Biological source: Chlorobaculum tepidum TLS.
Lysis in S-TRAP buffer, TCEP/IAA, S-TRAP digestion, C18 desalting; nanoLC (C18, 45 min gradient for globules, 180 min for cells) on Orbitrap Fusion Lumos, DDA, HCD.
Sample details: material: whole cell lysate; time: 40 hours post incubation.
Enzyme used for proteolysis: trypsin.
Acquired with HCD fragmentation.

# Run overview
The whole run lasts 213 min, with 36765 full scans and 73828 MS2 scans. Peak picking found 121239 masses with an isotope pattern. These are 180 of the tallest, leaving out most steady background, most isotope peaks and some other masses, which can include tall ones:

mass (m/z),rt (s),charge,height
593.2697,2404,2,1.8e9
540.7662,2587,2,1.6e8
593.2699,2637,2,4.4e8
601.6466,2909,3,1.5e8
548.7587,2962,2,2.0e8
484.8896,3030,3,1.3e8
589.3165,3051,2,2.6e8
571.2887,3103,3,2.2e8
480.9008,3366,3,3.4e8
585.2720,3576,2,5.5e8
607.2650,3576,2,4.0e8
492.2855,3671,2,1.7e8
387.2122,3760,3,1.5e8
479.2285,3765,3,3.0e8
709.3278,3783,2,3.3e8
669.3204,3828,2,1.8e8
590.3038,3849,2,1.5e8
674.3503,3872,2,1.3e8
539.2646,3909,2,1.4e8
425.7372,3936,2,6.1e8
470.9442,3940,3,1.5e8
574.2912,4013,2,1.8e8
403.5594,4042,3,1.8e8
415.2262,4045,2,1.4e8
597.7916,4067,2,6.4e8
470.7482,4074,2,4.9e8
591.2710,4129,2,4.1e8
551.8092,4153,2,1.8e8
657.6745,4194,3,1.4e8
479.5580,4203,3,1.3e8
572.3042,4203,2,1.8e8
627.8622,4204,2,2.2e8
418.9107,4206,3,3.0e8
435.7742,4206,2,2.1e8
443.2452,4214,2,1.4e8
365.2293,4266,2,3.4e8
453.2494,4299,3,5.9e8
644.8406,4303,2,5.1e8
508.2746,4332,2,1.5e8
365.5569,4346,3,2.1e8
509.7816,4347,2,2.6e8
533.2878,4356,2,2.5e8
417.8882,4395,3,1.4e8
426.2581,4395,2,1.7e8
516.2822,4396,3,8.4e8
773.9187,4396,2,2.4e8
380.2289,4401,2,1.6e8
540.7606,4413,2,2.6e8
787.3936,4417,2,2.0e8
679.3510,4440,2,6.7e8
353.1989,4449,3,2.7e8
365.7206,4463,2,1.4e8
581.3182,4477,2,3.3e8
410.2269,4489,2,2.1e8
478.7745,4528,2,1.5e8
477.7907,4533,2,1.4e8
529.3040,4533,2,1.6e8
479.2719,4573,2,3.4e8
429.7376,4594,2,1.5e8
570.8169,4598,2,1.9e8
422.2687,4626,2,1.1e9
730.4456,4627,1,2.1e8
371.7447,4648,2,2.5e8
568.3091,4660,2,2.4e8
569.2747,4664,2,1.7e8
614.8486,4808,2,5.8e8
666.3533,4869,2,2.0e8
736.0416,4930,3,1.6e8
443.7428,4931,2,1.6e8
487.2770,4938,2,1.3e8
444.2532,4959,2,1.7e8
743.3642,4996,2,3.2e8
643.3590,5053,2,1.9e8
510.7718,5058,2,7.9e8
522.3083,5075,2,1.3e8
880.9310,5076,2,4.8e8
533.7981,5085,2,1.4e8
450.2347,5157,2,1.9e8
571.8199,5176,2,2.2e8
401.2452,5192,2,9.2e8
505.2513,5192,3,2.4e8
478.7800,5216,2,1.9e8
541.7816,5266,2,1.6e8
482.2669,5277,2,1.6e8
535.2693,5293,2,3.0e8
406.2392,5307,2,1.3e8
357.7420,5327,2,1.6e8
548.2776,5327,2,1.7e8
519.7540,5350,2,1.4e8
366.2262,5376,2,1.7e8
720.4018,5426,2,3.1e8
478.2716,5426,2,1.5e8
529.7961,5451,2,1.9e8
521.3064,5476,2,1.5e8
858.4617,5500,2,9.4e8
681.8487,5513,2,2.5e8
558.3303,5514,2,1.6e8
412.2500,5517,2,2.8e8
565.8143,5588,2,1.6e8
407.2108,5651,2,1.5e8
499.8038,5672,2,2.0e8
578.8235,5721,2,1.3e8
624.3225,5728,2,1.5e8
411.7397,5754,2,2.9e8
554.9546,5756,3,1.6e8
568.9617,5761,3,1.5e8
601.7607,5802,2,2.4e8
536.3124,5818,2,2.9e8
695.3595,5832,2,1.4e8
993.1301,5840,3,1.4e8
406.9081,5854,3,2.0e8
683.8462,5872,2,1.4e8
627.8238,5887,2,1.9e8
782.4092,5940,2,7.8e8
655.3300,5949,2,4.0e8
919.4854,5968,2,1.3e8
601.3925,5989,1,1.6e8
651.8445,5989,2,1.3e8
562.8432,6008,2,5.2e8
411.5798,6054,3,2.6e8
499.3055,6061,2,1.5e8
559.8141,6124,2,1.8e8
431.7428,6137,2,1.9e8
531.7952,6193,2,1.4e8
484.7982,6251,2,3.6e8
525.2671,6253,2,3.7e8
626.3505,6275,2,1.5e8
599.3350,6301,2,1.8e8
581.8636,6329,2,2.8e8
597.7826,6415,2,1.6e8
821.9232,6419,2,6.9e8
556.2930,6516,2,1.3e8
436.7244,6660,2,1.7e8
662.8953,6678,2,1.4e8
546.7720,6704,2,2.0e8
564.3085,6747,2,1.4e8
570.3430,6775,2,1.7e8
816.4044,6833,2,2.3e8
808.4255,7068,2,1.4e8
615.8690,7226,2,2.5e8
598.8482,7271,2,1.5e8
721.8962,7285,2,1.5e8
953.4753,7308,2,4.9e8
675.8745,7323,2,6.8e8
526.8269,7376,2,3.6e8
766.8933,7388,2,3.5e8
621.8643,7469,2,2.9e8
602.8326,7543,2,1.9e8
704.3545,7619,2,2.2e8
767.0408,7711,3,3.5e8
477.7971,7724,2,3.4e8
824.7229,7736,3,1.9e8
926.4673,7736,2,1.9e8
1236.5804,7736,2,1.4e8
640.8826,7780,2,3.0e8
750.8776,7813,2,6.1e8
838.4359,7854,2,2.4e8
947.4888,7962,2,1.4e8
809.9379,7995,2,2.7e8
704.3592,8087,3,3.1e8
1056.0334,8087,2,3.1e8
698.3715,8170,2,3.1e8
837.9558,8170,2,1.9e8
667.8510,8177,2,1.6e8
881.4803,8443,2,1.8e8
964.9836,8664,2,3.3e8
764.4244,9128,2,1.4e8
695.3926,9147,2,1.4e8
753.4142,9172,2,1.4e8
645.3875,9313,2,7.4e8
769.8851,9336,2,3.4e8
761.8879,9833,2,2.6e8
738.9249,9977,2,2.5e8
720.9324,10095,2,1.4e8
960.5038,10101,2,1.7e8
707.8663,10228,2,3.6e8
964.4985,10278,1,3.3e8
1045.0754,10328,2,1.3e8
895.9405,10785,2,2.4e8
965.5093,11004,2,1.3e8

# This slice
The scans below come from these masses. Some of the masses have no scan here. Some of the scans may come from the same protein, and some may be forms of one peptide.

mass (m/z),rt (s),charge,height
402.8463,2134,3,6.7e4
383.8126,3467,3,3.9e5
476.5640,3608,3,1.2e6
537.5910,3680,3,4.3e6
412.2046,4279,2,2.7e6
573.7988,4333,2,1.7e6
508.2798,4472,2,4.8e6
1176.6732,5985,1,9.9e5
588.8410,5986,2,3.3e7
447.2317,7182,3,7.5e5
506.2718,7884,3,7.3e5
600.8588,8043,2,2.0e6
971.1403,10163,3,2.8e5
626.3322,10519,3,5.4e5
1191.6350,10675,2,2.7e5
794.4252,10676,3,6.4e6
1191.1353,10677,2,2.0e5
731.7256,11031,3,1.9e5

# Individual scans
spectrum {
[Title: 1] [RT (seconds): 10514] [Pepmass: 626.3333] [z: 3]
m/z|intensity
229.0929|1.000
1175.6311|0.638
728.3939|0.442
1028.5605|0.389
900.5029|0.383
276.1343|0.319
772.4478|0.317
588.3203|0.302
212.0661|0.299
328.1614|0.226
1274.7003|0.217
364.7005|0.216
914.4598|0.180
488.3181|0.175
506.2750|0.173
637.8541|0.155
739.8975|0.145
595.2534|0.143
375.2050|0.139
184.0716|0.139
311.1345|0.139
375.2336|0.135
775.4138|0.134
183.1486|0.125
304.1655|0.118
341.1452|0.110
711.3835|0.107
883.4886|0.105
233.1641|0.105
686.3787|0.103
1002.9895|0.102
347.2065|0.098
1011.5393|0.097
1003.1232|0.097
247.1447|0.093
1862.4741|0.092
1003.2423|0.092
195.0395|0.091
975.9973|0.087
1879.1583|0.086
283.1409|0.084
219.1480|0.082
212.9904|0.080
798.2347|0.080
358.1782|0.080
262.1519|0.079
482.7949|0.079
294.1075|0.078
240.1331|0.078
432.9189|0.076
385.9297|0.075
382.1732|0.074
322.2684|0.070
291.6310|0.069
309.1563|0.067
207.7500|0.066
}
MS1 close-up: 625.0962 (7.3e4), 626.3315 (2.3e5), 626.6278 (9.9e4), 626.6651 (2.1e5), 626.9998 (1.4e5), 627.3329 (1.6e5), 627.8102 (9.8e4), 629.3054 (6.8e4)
Proposed peptides:
1) NNVAGFVFQQFHLLSR - confident, 99%
Source protein: Macrolide export ATP-binding/permease protein MacB (macB, Q8KFE9)
Fragment annotation: 229.0929 (b2); 1175.6311 (y9); 1028.5605 (y8); 900.5029 (y7); 276.1343 (internal FQ); 772.4478 (y6); 588.3203 (y9++); 212.0661 (b2-NH3); 328.1614 (b3); 1274.7003 (y10); 488.3181 (y4); 506.2750 (y8-NH3++); 637.8541 (y10++); 739.8975 (y12++); 375.2050 (internal VFQ); 311.1345 (b3-NH3); 375.2336 (y3); 775.4138 (y13++); 304.1655 (internal GFV); 711.3835 (y11++); 1011.5393 (y8-NH3); 247.1447 (internal FV); 219.1480 (internal FV-CO); 262.1519 (y2); 382.1732 (b4-NH3)

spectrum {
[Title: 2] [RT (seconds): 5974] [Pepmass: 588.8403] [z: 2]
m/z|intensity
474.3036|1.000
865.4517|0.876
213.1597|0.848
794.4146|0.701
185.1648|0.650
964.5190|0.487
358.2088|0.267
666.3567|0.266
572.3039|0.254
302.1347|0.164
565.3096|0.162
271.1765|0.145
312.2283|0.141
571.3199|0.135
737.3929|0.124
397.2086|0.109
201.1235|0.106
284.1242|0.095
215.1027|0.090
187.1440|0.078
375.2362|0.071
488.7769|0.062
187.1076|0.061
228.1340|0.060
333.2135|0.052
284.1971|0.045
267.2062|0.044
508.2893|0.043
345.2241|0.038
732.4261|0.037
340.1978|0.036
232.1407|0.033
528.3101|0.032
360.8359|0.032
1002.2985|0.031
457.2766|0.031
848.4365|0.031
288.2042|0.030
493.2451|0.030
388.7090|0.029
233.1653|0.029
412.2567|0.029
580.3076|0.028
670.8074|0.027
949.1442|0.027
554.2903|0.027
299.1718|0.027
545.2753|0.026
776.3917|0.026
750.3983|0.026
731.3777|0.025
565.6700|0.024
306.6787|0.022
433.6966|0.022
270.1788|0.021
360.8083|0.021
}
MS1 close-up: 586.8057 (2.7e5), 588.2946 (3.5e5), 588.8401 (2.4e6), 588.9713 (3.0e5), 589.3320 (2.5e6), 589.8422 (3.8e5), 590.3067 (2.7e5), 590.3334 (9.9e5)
Proposed peptides:
1) VLVAGATGYLGR - confident, 99%
Source protein: NAD(P)-binding domain-containing protein (CT0483, Q8KF49)
Fragment annotation: 865.4517 (y9); 213.1597 (b2); 794.4146 (y8); 185.1648 (a2); 964.5190 (y10); 666.3567 (y6); 565.3096 (y5); 312.2283 (b3); 737.3929 (y7); 228.1340 (internal VAG); 284.1971 (internal LVA); 508.2893 (y4); 345.2241 (y3); 232.1407 (y2); 388.7090 (y8-H2O++); 299.1718 (internal VAGA)

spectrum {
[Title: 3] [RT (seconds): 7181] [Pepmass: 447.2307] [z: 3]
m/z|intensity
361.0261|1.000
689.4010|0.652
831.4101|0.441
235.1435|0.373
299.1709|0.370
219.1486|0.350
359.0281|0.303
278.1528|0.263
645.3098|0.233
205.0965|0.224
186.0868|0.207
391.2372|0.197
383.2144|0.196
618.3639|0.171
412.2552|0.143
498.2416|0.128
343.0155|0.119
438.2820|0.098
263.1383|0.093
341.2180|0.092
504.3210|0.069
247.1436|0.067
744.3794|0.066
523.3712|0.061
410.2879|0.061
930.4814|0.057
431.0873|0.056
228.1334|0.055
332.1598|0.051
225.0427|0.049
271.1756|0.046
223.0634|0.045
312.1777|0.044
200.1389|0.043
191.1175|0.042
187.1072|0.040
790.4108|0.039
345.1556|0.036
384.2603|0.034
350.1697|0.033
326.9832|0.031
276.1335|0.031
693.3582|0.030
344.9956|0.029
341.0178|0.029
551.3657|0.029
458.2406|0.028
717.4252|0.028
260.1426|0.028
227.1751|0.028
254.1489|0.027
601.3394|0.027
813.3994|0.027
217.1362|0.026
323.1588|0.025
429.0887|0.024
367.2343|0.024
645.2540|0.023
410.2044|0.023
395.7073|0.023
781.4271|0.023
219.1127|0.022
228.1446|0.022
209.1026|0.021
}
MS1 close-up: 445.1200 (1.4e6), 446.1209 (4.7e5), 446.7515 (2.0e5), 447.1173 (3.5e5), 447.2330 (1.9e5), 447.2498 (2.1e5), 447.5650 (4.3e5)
Proposed peptides:
1) FVYVSVFDAHR - confident, 99%
Source protein: NAD(P)-binding domain-containing protein (CT0483, Q8KF49)
Fragment annotation: 831.4101 (y7); 219.1486 (a2); 645.3098 (y5); 383.2144 (y3); 498.2416 (y4); 247.1436 (b2); 744.3794 (y6); 930.4814 (y8); 332.1598 (internal YVS-H2O); 312.1777 (y2); 350.1697 (internal YVS); 813.3994 (y7-H2O); 323.1588 (y5++); 410.2044 (b3)
Probable co-eluting peptide: GFANILMK, 2+, precursor 447.25. Ions: 205.0965 (b2); 276.1335 (b3); 278.1528 (y2); 391.2372 (y3); 504.3210 (y4); 618.3639 (y5); 689.4010 (y6)

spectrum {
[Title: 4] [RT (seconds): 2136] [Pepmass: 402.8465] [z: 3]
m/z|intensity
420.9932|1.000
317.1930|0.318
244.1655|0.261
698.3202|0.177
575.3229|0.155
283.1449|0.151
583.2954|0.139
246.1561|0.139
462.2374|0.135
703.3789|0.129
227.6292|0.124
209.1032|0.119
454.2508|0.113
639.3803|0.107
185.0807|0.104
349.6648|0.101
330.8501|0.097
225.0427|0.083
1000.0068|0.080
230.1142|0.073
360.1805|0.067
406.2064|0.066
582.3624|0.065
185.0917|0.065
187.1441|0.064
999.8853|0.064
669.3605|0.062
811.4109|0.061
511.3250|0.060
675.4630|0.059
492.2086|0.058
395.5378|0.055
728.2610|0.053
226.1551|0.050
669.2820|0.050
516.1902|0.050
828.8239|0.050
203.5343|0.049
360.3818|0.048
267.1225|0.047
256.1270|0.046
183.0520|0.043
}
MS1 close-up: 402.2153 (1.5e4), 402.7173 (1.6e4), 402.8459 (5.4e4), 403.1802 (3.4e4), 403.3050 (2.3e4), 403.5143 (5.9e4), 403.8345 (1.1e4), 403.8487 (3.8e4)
Proposed peptides:
1) M[Oxidation]M[Oxidation]TLDEHAAR - confident, 99%
Source protein: Cobalt transport protein (cbiQ, Q8KFD5)
Fragment annotation: 317.1930 (y3); 698.3202 (y6); 283.1449 (y5-H2O++); 583.2954 (y5); 246.1561 (y2); 227.6292 (y4++); 454.2508 (y4); 349.6648 (y6++); 406.2064 (y7++); 811.4109 (y7)

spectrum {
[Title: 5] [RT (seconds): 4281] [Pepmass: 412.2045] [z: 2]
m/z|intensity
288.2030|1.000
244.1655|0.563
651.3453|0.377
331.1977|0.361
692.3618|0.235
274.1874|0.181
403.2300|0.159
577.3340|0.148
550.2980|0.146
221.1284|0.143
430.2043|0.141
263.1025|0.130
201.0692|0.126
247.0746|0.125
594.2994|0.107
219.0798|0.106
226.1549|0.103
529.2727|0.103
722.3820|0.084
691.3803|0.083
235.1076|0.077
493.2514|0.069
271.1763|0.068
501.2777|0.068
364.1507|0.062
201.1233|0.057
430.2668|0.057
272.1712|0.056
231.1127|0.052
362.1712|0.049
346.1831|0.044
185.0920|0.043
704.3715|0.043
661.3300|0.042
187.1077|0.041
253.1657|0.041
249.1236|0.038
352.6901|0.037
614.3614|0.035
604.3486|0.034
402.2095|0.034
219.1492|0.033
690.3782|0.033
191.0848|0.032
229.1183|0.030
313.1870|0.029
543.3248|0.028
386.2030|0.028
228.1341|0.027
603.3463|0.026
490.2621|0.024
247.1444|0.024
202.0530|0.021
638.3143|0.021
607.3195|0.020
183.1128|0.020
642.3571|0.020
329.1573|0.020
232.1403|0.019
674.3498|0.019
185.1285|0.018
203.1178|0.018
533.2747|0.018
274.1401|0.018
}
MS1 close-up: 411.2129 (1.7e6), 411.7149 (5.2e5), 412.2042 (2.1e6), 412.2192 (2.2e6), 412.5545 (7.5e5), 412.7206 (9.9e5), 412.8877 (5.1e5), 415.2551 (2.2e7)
Proposed peptides:
1) MDFVSPK - confident, 99%
Source protein: NAD(P)-binding domain-containing protein (CT0483, Q8KF49)
Fragment annotation: 244.1655 (y2); 331.1977 (y3); 692.3618 (y6); 577.3340 (y5); 247.0746 (b2); 219.0798 (a2); 226.1549 (y2-H2O); 430.2668 (y4); 362.1712 (internal DFV); 313.1870 (y3-H2O); 674.3498 (y6-H2O)
Probable co-eluting peptide: TATFDIR, 2+, precursor 412.22. Ions: 274.1401 (b3); 288.2030 (y2); 403.2300 (y3); 550.2980 (y4); 651.3453 (y5); 722.3820 (y6)

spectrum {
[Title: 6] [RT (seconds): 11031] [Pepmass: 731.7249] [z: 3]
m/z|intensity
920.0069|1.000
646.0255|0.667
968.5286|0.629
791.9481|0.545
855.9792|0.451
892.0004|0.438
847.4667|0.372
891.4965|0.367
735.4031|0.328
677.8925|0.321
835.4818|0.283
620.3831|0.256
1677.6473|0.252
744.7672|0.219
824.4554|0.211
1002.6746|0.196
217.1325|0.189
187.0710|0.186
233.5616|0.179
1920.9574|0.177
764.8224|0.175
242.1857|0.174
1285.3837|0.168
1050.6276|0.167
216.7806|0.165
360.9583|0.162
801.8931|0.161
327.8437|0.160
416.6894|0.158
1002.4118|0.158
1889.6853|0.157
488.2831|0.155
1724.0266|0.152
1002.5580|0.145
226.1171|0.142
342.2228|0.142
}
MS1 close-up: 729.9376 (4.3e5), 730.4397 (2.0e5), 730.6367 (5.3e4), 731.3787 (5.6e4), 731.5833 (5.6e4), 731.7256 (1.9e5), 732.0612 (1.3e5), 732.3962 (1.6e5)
Proposed peptides:
1) EGAPGAQLDDLVAALGALAERR - fairly confident, 90%
Source protein: UDP-N-acetylmuramoyl-L-alanyl-D-glutamate--2,6-diaminopimelate ligase (murE, Q8KGC9)
Fragment annotation: 920.0069 (y18++); 646.0255 (y19+++); 968.5286 (y19++); 791.9481 (y15++); 855.9792 (y16++); 892.0004 (y17++ iso1); 847.4667 (y16-NH3++); 891.4965 (y17++); 735.4031 (y14++); 677.8925 (y13++); 620.3831 (y12++); 187.0710 (b2); 226.1171 (internal GAP)

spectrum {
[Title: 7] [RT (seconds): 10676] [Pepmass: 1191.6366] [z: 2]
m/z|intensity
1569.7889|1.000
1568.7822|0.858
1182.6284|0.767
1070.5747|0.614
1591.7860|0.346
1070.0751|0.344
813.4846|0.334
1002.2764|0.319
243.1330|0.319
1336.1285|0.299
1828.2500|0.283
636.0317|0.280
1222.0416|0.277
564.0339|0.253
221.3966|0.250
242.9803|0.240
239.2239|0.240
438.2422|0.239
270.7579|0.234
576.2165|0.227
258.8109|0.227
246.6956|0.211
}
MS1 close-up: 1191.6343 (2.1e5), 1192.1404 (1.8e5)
Proposed peptides:
1) IESTIIRPNGFFSEIGQFVAR with an M+1 precursor - tentative, 60%
Source protein: NAD(P)-binding domain-containing protein (CT0483, Q8KF49), if the peptide is right
Fragment annotation: 1569.7889 (y14 iso1); 1568.7822 (y14); 1182.6284 (precursor-NH3++); 1070.5747 (y19++ iso1); 1591.7860 (b14); 1070.0751 (y19++); 813.4846 (b7); 243.1330 (b2)

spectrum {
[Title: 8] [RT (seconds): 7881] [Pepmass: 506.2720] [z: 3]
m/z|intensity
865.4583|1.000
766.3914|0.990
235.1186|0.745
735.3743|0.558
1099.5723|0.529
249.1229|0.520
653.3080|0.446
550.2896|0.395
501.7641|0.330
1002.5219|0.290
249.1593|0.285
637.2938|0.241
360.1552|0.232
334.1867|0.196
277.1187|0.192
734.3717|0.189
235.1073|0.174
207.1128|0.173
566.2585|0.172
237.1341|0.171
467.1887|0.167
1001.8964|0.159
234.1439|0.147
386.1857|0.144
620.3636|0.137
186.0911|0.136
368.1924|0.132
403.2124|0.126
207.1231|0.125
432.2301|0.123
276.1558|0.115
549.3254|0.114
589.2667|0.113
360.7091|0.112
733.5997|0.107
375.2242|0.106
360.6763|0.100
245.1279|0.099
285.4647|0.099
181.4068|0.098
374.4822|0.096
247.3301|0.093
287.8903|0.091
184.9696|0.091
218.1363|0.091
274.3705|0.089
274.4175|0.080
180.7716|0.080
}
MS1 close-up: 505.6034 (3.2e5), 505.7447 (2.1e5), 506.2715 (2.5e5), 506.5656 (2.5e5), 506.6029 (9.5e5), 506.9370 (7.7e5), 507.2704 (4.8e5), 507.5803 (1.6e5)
Proposed peptides:
1) DVHDVALFATTLSK - fairly confident, 90%
Source protein: NAD(P)-binding domain-containing protein (CT0483, Q8KF49)
Fragment annotation: 637.2938 (b6); 566.2585 (b5); 467.1887 (b4); 234.1439 (y2); 620.3636 (y6); 549.3254 (y5)
Probable co-eluting peptide: AAYLPHVLSYPMR, 3+, precursor 506.60. Ions: 403.2124 (y3); 653.3080 (y5); 766.3914 (y6); 865.4583 (y7); 1002.5219 (y8); 1099.5723 (y9)

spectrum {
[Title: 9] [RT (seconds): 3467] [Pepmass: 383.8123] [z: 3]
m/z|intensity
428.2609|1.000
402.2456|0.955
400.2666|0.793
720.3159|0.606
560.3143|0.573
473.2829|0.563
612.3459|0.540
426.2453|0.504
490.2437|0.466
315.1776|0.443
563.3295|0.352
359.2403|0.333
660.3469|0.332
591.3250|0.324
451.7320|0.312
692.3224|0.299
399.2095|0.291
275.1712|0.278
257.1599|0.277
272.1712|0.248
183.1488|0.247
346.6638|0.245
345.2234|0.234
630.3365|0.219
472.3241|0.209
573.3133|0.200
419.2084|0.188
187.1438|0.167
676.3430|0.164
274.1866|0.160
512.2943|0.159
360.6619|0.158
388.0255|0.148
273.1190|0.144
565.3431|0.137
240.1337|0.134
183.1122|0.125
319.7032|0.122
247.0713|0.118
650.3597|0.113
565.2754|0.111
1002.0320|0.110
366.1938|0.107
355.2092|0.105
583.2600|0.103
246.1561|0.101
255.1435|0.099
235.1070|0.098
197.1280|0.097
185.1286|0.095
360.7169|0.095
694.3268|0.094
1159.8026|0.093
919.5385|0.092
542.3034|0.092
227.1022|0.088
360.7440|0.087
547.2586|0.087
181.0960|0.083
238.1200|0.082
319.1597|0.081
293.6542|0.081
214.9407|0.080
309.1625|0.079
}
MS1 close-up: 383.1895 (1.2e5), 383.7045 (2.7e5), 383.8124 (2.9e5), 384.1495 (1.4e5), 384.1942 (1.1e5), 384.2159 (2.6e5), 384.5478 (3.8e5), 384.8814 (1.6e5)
Proposed peptides: no confident match
Part of the spectrum fits: RTGIYSAGAVR, 3+, precursor 384.22. Ions: 274.1866 (y2); 315.1776 (b3); 345.2234 (y3); 402.2456 (y4); 428.2609 (b4); 473.2829 (y5); 560.3143 (y6); 591.3250 (b5)

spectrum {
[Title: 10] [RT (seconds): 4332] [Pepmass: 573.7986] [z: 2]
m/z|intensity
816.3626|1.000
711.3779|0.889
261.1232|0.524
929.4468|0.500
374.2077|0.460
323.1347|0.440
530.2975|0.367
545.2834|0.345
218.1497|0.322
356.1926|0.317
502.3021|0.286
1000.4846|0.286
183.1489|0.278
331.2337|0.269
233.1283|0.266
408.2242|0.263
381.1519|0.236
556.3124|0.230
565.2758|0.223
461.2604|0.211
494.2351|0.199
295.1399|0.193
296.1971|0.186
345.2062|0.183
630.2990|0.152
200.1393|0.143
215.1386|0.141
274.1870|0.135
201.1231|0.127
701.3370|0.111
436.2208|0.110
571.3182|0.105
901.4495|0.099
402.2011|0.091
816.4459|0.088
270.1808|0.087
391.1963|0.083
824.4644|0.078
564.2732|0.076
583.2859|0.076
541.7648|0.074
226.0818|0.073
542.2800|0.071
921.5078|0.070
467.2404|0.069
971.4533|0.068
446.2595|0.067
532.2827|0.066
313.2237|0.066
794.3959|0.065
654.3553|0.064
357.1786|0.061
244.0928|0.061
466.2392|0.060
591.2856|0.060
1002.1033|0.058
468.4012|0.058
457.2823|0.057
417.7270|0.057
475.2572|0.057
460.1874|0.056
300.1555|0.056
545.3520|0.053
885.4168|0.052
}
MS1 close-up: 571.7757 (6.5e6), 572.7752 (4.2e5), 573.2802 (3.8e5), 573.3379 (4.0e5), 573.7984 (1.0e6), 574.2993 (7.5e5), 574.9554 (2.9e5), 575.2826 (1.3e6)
Proposed peptides:
1) [Gln->pyro-Glu]-QNPIHGADLAK - confident, 98%
Source protein: NAD(P)-binding domain-containing protein (CT0483, Q8KF49)
Fragment annotation: 816.3626 (b8); 711.3779 (y7); 929.4468 (b9); 323.1347 (b3); 218.1497 (y2); 356.1926 (y7++); 1000.4846 (b10); 331.2337 (y3); 408.2242 (a4); 381.1519 (internal HGAD); 556.3124 (y6-H2O); 461.2604 (y9++); 295.1399 (a3); 630.2990 (b6); 200.1393 (y2-H2O); 201.1231 (y2-NH3); 701.3370 (b7); 436.2208 (b4); 901.4495 (a9); 824.4644 (y8); 226.0818 (b2); 921.5078 (y9); 446.2595 (y4); 313.2237 (y3-H2O); 357.1786 (internal GADL); 244.0928 (internal GAD); 591.2856 (internal PIHGAD); 300.1555 (internal ADL)

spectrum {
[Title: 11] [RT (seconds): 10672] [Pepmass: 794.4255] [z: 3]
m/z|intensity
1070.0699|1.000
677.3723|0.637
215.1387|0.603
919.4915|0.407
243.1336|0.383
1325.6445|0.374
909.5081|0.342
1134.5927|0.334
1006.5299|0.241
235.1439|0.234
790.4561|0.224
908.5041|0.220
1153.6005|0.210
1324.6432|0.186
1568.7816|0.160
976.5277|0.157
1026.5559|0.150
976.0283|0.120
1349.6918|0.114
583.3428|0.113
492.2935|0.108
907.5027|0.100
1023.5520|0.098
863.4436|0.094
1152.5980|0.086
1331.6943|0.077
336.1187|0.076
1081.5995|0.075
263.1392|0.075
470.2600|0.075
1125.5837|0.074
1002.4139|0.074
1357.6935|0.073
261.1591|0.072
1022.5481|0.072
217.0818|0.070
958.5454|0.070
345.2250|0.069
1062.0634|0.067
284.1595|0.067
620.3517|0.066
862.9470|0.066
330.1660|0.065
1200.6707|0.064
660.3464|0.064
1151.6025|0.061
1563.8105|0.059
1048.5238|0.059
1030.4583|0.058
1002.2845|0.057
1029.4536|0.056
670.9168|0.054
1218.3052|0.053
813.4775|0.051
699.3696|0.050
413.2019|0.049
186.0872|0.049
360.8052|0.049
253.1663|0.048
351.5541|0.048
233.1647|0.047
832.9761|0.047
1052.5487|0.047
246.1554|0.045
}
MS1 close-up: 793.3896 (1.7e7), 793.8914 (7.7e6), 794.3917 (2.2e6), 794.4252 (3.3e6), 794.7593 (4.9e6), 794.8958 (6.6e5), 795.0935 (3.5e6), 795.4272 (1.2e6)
Proposed peptides:
1) IESTIIRPNGFFSEIGQFVAR - confident, 99%
Source protein: NAD(P)-binding domain-containing protein (CT0483, Q8KF49)
Fragment annotation: 1070.0699 (y19++); 677.3723 (y6); 215.1387 (a2); 919.4915 (y8); 243.1336 (b2); 1134.5927 (y20++); 1006.5299 (y9); 790.4561 (y7); 1153.6005 (y10); 1568.7816 (y14); 976.5277 (y17++ iso1); 1026.5559 (y18++); 976.0283 (y17++); 492.2935 (y4); 863.4436 (y15++ iso1); 1081.5995 (b10); 1125.5837 (y20-H2O++); 1357.6935 (y12); 217.0818 (internal ES); 345.2250 (y3); 620.3517 (y5); 862.9470 (y15++); 330.1660 (b3); 660.3464 (y6-NH3); 813.4775 (b7); 413.2019 (b4-H2O); 186.0872 (internal GQ); 246.1554 (y2)

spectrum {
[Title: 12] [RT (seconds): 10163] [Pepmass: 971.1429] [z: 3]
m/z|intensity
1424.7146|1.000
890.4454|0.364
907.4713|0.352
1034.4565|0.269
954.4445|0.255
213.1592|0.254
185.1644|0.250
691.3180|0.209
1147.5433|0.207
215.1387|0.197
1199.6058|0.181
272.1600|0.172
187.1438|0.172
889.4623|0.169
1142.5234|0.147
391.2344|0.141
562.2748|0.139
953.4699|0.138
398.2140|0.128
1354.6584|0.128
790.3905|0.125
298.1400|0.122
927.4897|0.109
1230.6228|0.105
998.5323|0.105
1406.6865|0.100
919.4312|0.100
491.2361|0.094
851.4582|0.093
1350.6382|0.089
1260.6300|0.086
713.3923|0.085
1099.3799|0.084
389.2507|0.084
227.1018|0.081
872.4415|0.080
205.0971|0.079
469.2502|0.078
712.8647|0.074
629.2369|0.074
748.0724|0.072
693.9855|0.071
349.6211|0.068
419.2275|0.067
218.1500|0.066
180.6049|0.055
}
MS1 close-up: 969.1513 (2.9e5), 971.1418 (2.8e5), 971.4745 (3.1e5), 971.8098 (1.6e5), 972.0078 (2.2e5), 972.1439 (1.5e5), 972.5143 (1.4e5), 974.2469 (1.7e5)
Proposed peptides:
1) VILTSDNPRDENPEAILDEVEAGMAGR - fairly confident, 90%
Source protein: UDP-N-acetylmuramoyl-L-alanyl-D-glutamate--2,6-diaminopimelate ligase (murE, Q8KGC9)
Fragment annotation: 1034.4565 (y10); 213.1592 (b2); 185.1644 (a2); 691.3180 (y7); 1147.5433 (y11); 562.2748 (y6); 1354.6584 (b12); 790.3905 (y8); 298.1400 (internal PEA); 1406.6865 (y26++); 919.4312 (y9); 491.2361 (y5); 1260.6300 (y12)

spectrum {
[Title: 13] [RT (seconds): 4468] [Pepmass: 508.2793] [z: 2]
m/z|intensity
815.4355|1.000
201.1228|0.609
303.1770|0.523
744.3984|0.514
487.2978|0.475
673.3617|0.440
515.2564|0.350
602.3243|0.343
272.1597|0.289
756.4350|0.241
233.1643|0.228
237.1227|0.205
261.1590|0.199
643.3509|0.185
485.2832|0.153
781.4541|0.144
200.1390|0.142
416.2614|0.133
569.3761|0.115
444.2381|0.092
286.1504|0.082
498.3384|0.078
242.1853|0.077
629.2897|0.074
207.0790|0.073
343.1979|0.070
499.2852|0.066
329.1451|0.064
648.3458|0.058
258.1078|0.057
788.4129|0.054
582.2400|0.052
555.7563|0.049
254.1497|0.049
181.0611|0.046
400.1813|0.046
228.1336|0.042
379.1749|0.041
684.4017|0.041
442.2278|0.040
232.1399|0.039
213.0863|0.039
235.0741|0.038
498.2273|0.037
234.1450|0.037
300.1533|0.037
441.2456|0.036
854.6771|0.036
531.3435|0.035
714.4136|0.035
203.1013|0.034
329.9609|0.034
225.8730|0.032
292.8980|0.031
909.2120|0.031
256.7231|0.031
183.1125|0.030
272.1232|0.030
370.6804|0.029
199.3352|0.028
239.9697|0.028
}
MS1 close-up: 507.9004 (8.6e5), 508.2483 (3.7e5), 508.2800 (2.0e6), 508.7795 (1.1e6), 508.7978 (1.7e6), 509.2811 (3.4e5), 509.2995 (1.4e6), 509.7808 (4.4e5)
Proposed peptides:
1) SLAAADAIAGR - confident, 99%
Source protein: UDP-N-acetylmuramoyl-L-alanyl-D-glutamate--2,6-diaminopimelate ligase (murE, Q8KGC9)
Fragment annotation: 815.4355 (y9); 201.1228 (b2); 303.1770 (y3); 744.3984 (y8); 487.2978 (y5); 673.3617 (y7); 602.3243 (y6); 272.1597 (b3); 416.2614 (y4); 286.1504 (y3-NH3); 343.1979 (b4); 329.1451 (internal AAAD); 258.1078 (internal AAD); 254.1497 (b3-H2O); 232.1399 (y2); 300.1533 (internal DAI); 183.1125 (b2-H2O)
Probable co-eluting peptide: FLLKPDQR, 2+, precursor 508.80. Ions: 261.1590 (b2); 515.2564 (y4); 643.3509 (y5); 714.4136 (b6); 756.4350 (y6)

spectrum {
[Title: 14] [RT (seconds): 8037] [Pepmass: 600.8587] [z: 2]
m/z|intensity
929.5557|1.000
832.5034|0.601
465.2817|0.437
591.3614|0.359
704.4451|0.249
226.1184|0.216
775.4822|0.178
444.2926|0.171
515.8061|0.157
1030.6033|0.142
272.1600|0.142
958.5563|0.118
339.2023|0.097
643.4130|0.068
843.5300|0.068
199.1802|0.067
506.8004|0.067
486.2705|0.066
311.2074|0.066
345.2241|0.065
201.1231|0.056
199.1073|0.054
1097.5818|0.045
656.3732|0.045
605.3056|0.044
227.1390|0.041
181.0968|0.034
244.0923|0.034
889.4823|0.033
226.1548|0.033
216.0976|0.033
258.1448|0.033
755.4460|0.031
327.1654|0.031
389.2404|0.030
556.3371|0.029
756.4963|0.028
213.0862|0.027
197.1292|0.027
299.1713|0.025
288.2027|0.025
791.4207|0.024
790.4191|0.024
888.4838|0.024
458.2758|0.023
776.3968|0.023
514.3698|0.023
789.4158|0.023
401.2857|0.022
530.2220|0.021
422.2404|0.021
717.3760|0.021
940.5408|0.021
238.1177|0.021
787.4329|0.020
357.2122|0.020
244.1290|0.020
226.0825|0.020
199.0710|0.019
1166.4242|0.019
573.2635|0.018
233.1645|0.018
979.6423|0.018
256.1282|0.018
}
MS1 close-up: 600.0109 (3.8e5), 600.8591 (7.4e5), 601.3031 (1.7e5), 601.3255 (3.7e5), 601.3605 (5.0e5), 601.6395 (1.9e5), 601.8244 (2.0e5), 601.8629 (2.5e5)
Proposed peptides:
1) AVTPGALFVAVR - confident, 99%
Source protein: UDP-N-acetylmuramoyl-L-alanyl-D-glutamate--2,6-diaminopimelate ligase (murE, Q8KGC9)
Fragment annotation: 929.5557 (y9); 832.5034 (y8); 465.2817 (y9++); 591.3614 (y5); 704.4451 (y6); 226.1184 (internal PGA); 775.4822 (y7); 444.2926 (y4); 515.8061 (y10++); 1030.6033 (y10); 272.1600 (b3); 339.2023 (internal PGAL); 506.8004 (y10-H2O++); 486.2705 (internal PGALF); 345.2241 (y3); 201.1231 (internal VT); 199.1073 (internal TP); 181.0968 (internal TP-H2O); 327.1654 (internal TPGA); 556.3371 (y11-H2O++); 238.1177 (internal TPG-H2O); 256.1282 (internal TPG)

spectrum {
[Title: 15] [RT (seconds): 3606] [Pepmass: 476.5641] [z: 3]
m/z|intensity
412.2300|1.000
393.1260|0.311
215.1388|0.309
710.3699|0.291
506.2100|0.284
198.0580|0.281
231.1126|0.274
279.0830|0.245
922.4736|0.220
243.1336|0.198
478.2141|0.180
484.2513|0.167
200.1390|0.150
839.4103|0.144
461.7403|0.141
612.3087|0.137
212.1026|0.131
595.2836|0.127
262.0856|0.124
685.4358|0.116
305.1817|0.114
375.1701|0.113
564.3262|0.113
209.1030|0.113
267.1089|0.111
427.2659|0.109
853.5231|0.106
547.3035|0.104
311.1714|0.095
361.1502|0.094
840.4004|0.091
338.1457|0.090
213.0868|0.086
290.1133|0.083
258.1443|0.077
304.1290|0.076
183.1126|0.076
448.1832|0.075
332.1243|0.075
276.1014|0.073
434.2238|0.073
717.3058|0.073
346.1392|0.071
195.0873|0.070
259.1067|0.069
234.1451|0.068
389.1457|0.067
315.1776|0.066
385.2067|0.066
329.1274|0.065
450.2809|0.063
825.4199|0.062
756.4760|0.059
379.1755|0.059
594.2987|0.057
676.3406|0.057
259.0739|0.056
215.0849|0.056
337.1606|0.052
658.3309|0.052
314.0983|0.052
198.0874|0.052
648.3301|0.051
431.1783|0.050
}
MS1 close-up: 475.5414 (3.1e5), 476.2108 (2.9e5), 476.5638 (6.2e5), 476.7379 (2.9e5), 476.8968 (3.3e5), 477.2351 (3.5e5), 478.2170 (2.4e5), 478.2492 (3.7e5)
Proposed peptides:
1) M[Oxidation]MNIPNVQAHEK - leaning, 70%
2) MM[Oxidation]NIPNVQAHEK - doubtful, 30%
Source protein: NAD(P)-binding domain-containing protein (CT0483, Q8KF49)
Fragment annotation (first sequence): 393.1260 (b3); 506.2100 (b4); 279.0830 (b2); 922.4736 (y8); 478.2141 (a4); 484.2513 (y4); 461.7403 (y8++); 612.3087 (y5); 595.2836 (y5-NH3); 311.1714 (internal PNV); 338.1457 (internal AHE); 258.1443 (y2-H2O); 717.3058 (b6); 329.1274 (b3-CH4SO); 825.4199 (y7); 594.2987 (y5-H2O); 215.0849 (b2-CH4SO); 337.1606 (internal QAH)

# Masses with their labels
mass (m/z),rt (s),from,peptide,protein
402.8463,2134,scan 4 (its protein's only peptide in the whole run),M[Oxidation]M[Oxidation]TLDEHAAR,cbiQ (rests on one peptide)
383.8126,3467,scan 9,not assigned,-
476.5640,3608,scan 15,M[Oxidation]MNIPNVQAHEK (site uncertain),NAD(P)-binding domain-containing protein (Q8KF49)
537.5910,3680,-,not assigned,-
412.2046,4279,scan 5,MDFVSPK,NAD(P)-binding domain-containing protein (Q8KF49)
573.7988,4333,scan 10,[Gln->pyro-Glu]-QNPIHGADLAK,NAD(P)-binding domain-containing protein (Q8KF49)
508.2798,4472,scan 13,SLAAADAIAGR,murE
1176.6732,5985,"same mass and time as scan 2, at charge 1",VLVAGATGYLGR,NAD(P)-binding domain-containing protein (Q8KF49)
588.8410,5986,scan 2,VLVAGATGYLGR,NAD(P)-binding domain-containing protein (Q8KF49)
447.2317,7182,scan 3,FVYVSVFDAHR,NAD(P)-binding domain-containing protein (Q8KF49)
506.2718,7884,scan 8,DVHDVALFATTLSK,NAD(P)-binding domain-containing protein (Q8KF49)
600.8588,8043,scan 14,AVTPGALFVAVR,murE
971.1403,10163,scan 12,VILTSDNPRDENPEAILDEVEAGMAGR,murE
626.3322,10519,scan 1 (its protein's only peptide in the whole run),NNVAGFVFQQFHLLSR,macB (rests on one peptide)
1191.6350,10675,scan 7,IESTIIRPNGFFSEIGQFVAR with an M+1 precursor (uncertain),"NAD(P)-binding domain-containing protein (Q8KF49), if the peptide is right"
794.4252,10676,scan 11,IESTIIRPNGFFSEIGQFVAR,NAD(P)-binding domain-containing protein (Q8KF49)
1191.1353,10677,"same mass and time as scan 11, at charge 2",IESTIIRPNGFFSEIGQFVAR,NAD(P)-binding domain-containing protein (Q8KF49)
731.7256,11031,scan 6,EGAPGAQLDDLVAALGALAERR,murE

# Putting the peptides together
- Scans 2, 3, 5, 8, 10, 11 and 15: 7 peptides of NAD(P)-binding domain-containing protein (CT0483, Q8KF49). These scans cover residues 4-15, 115-137, 147-167, 183-193 and 254-274 of its 292 residues. Scan 7 may belong here too.
- Scans 6, 12, 13 and 14: 4 peptides of UDP-N-acetylmuramoyl-L-alanyl-D-glutamate--2,6-diaminopimelate ligase (murE, Q8KGC9). These scans cover residues 6-27, 45-56, 343-353 and 423-449 of its 508 residues.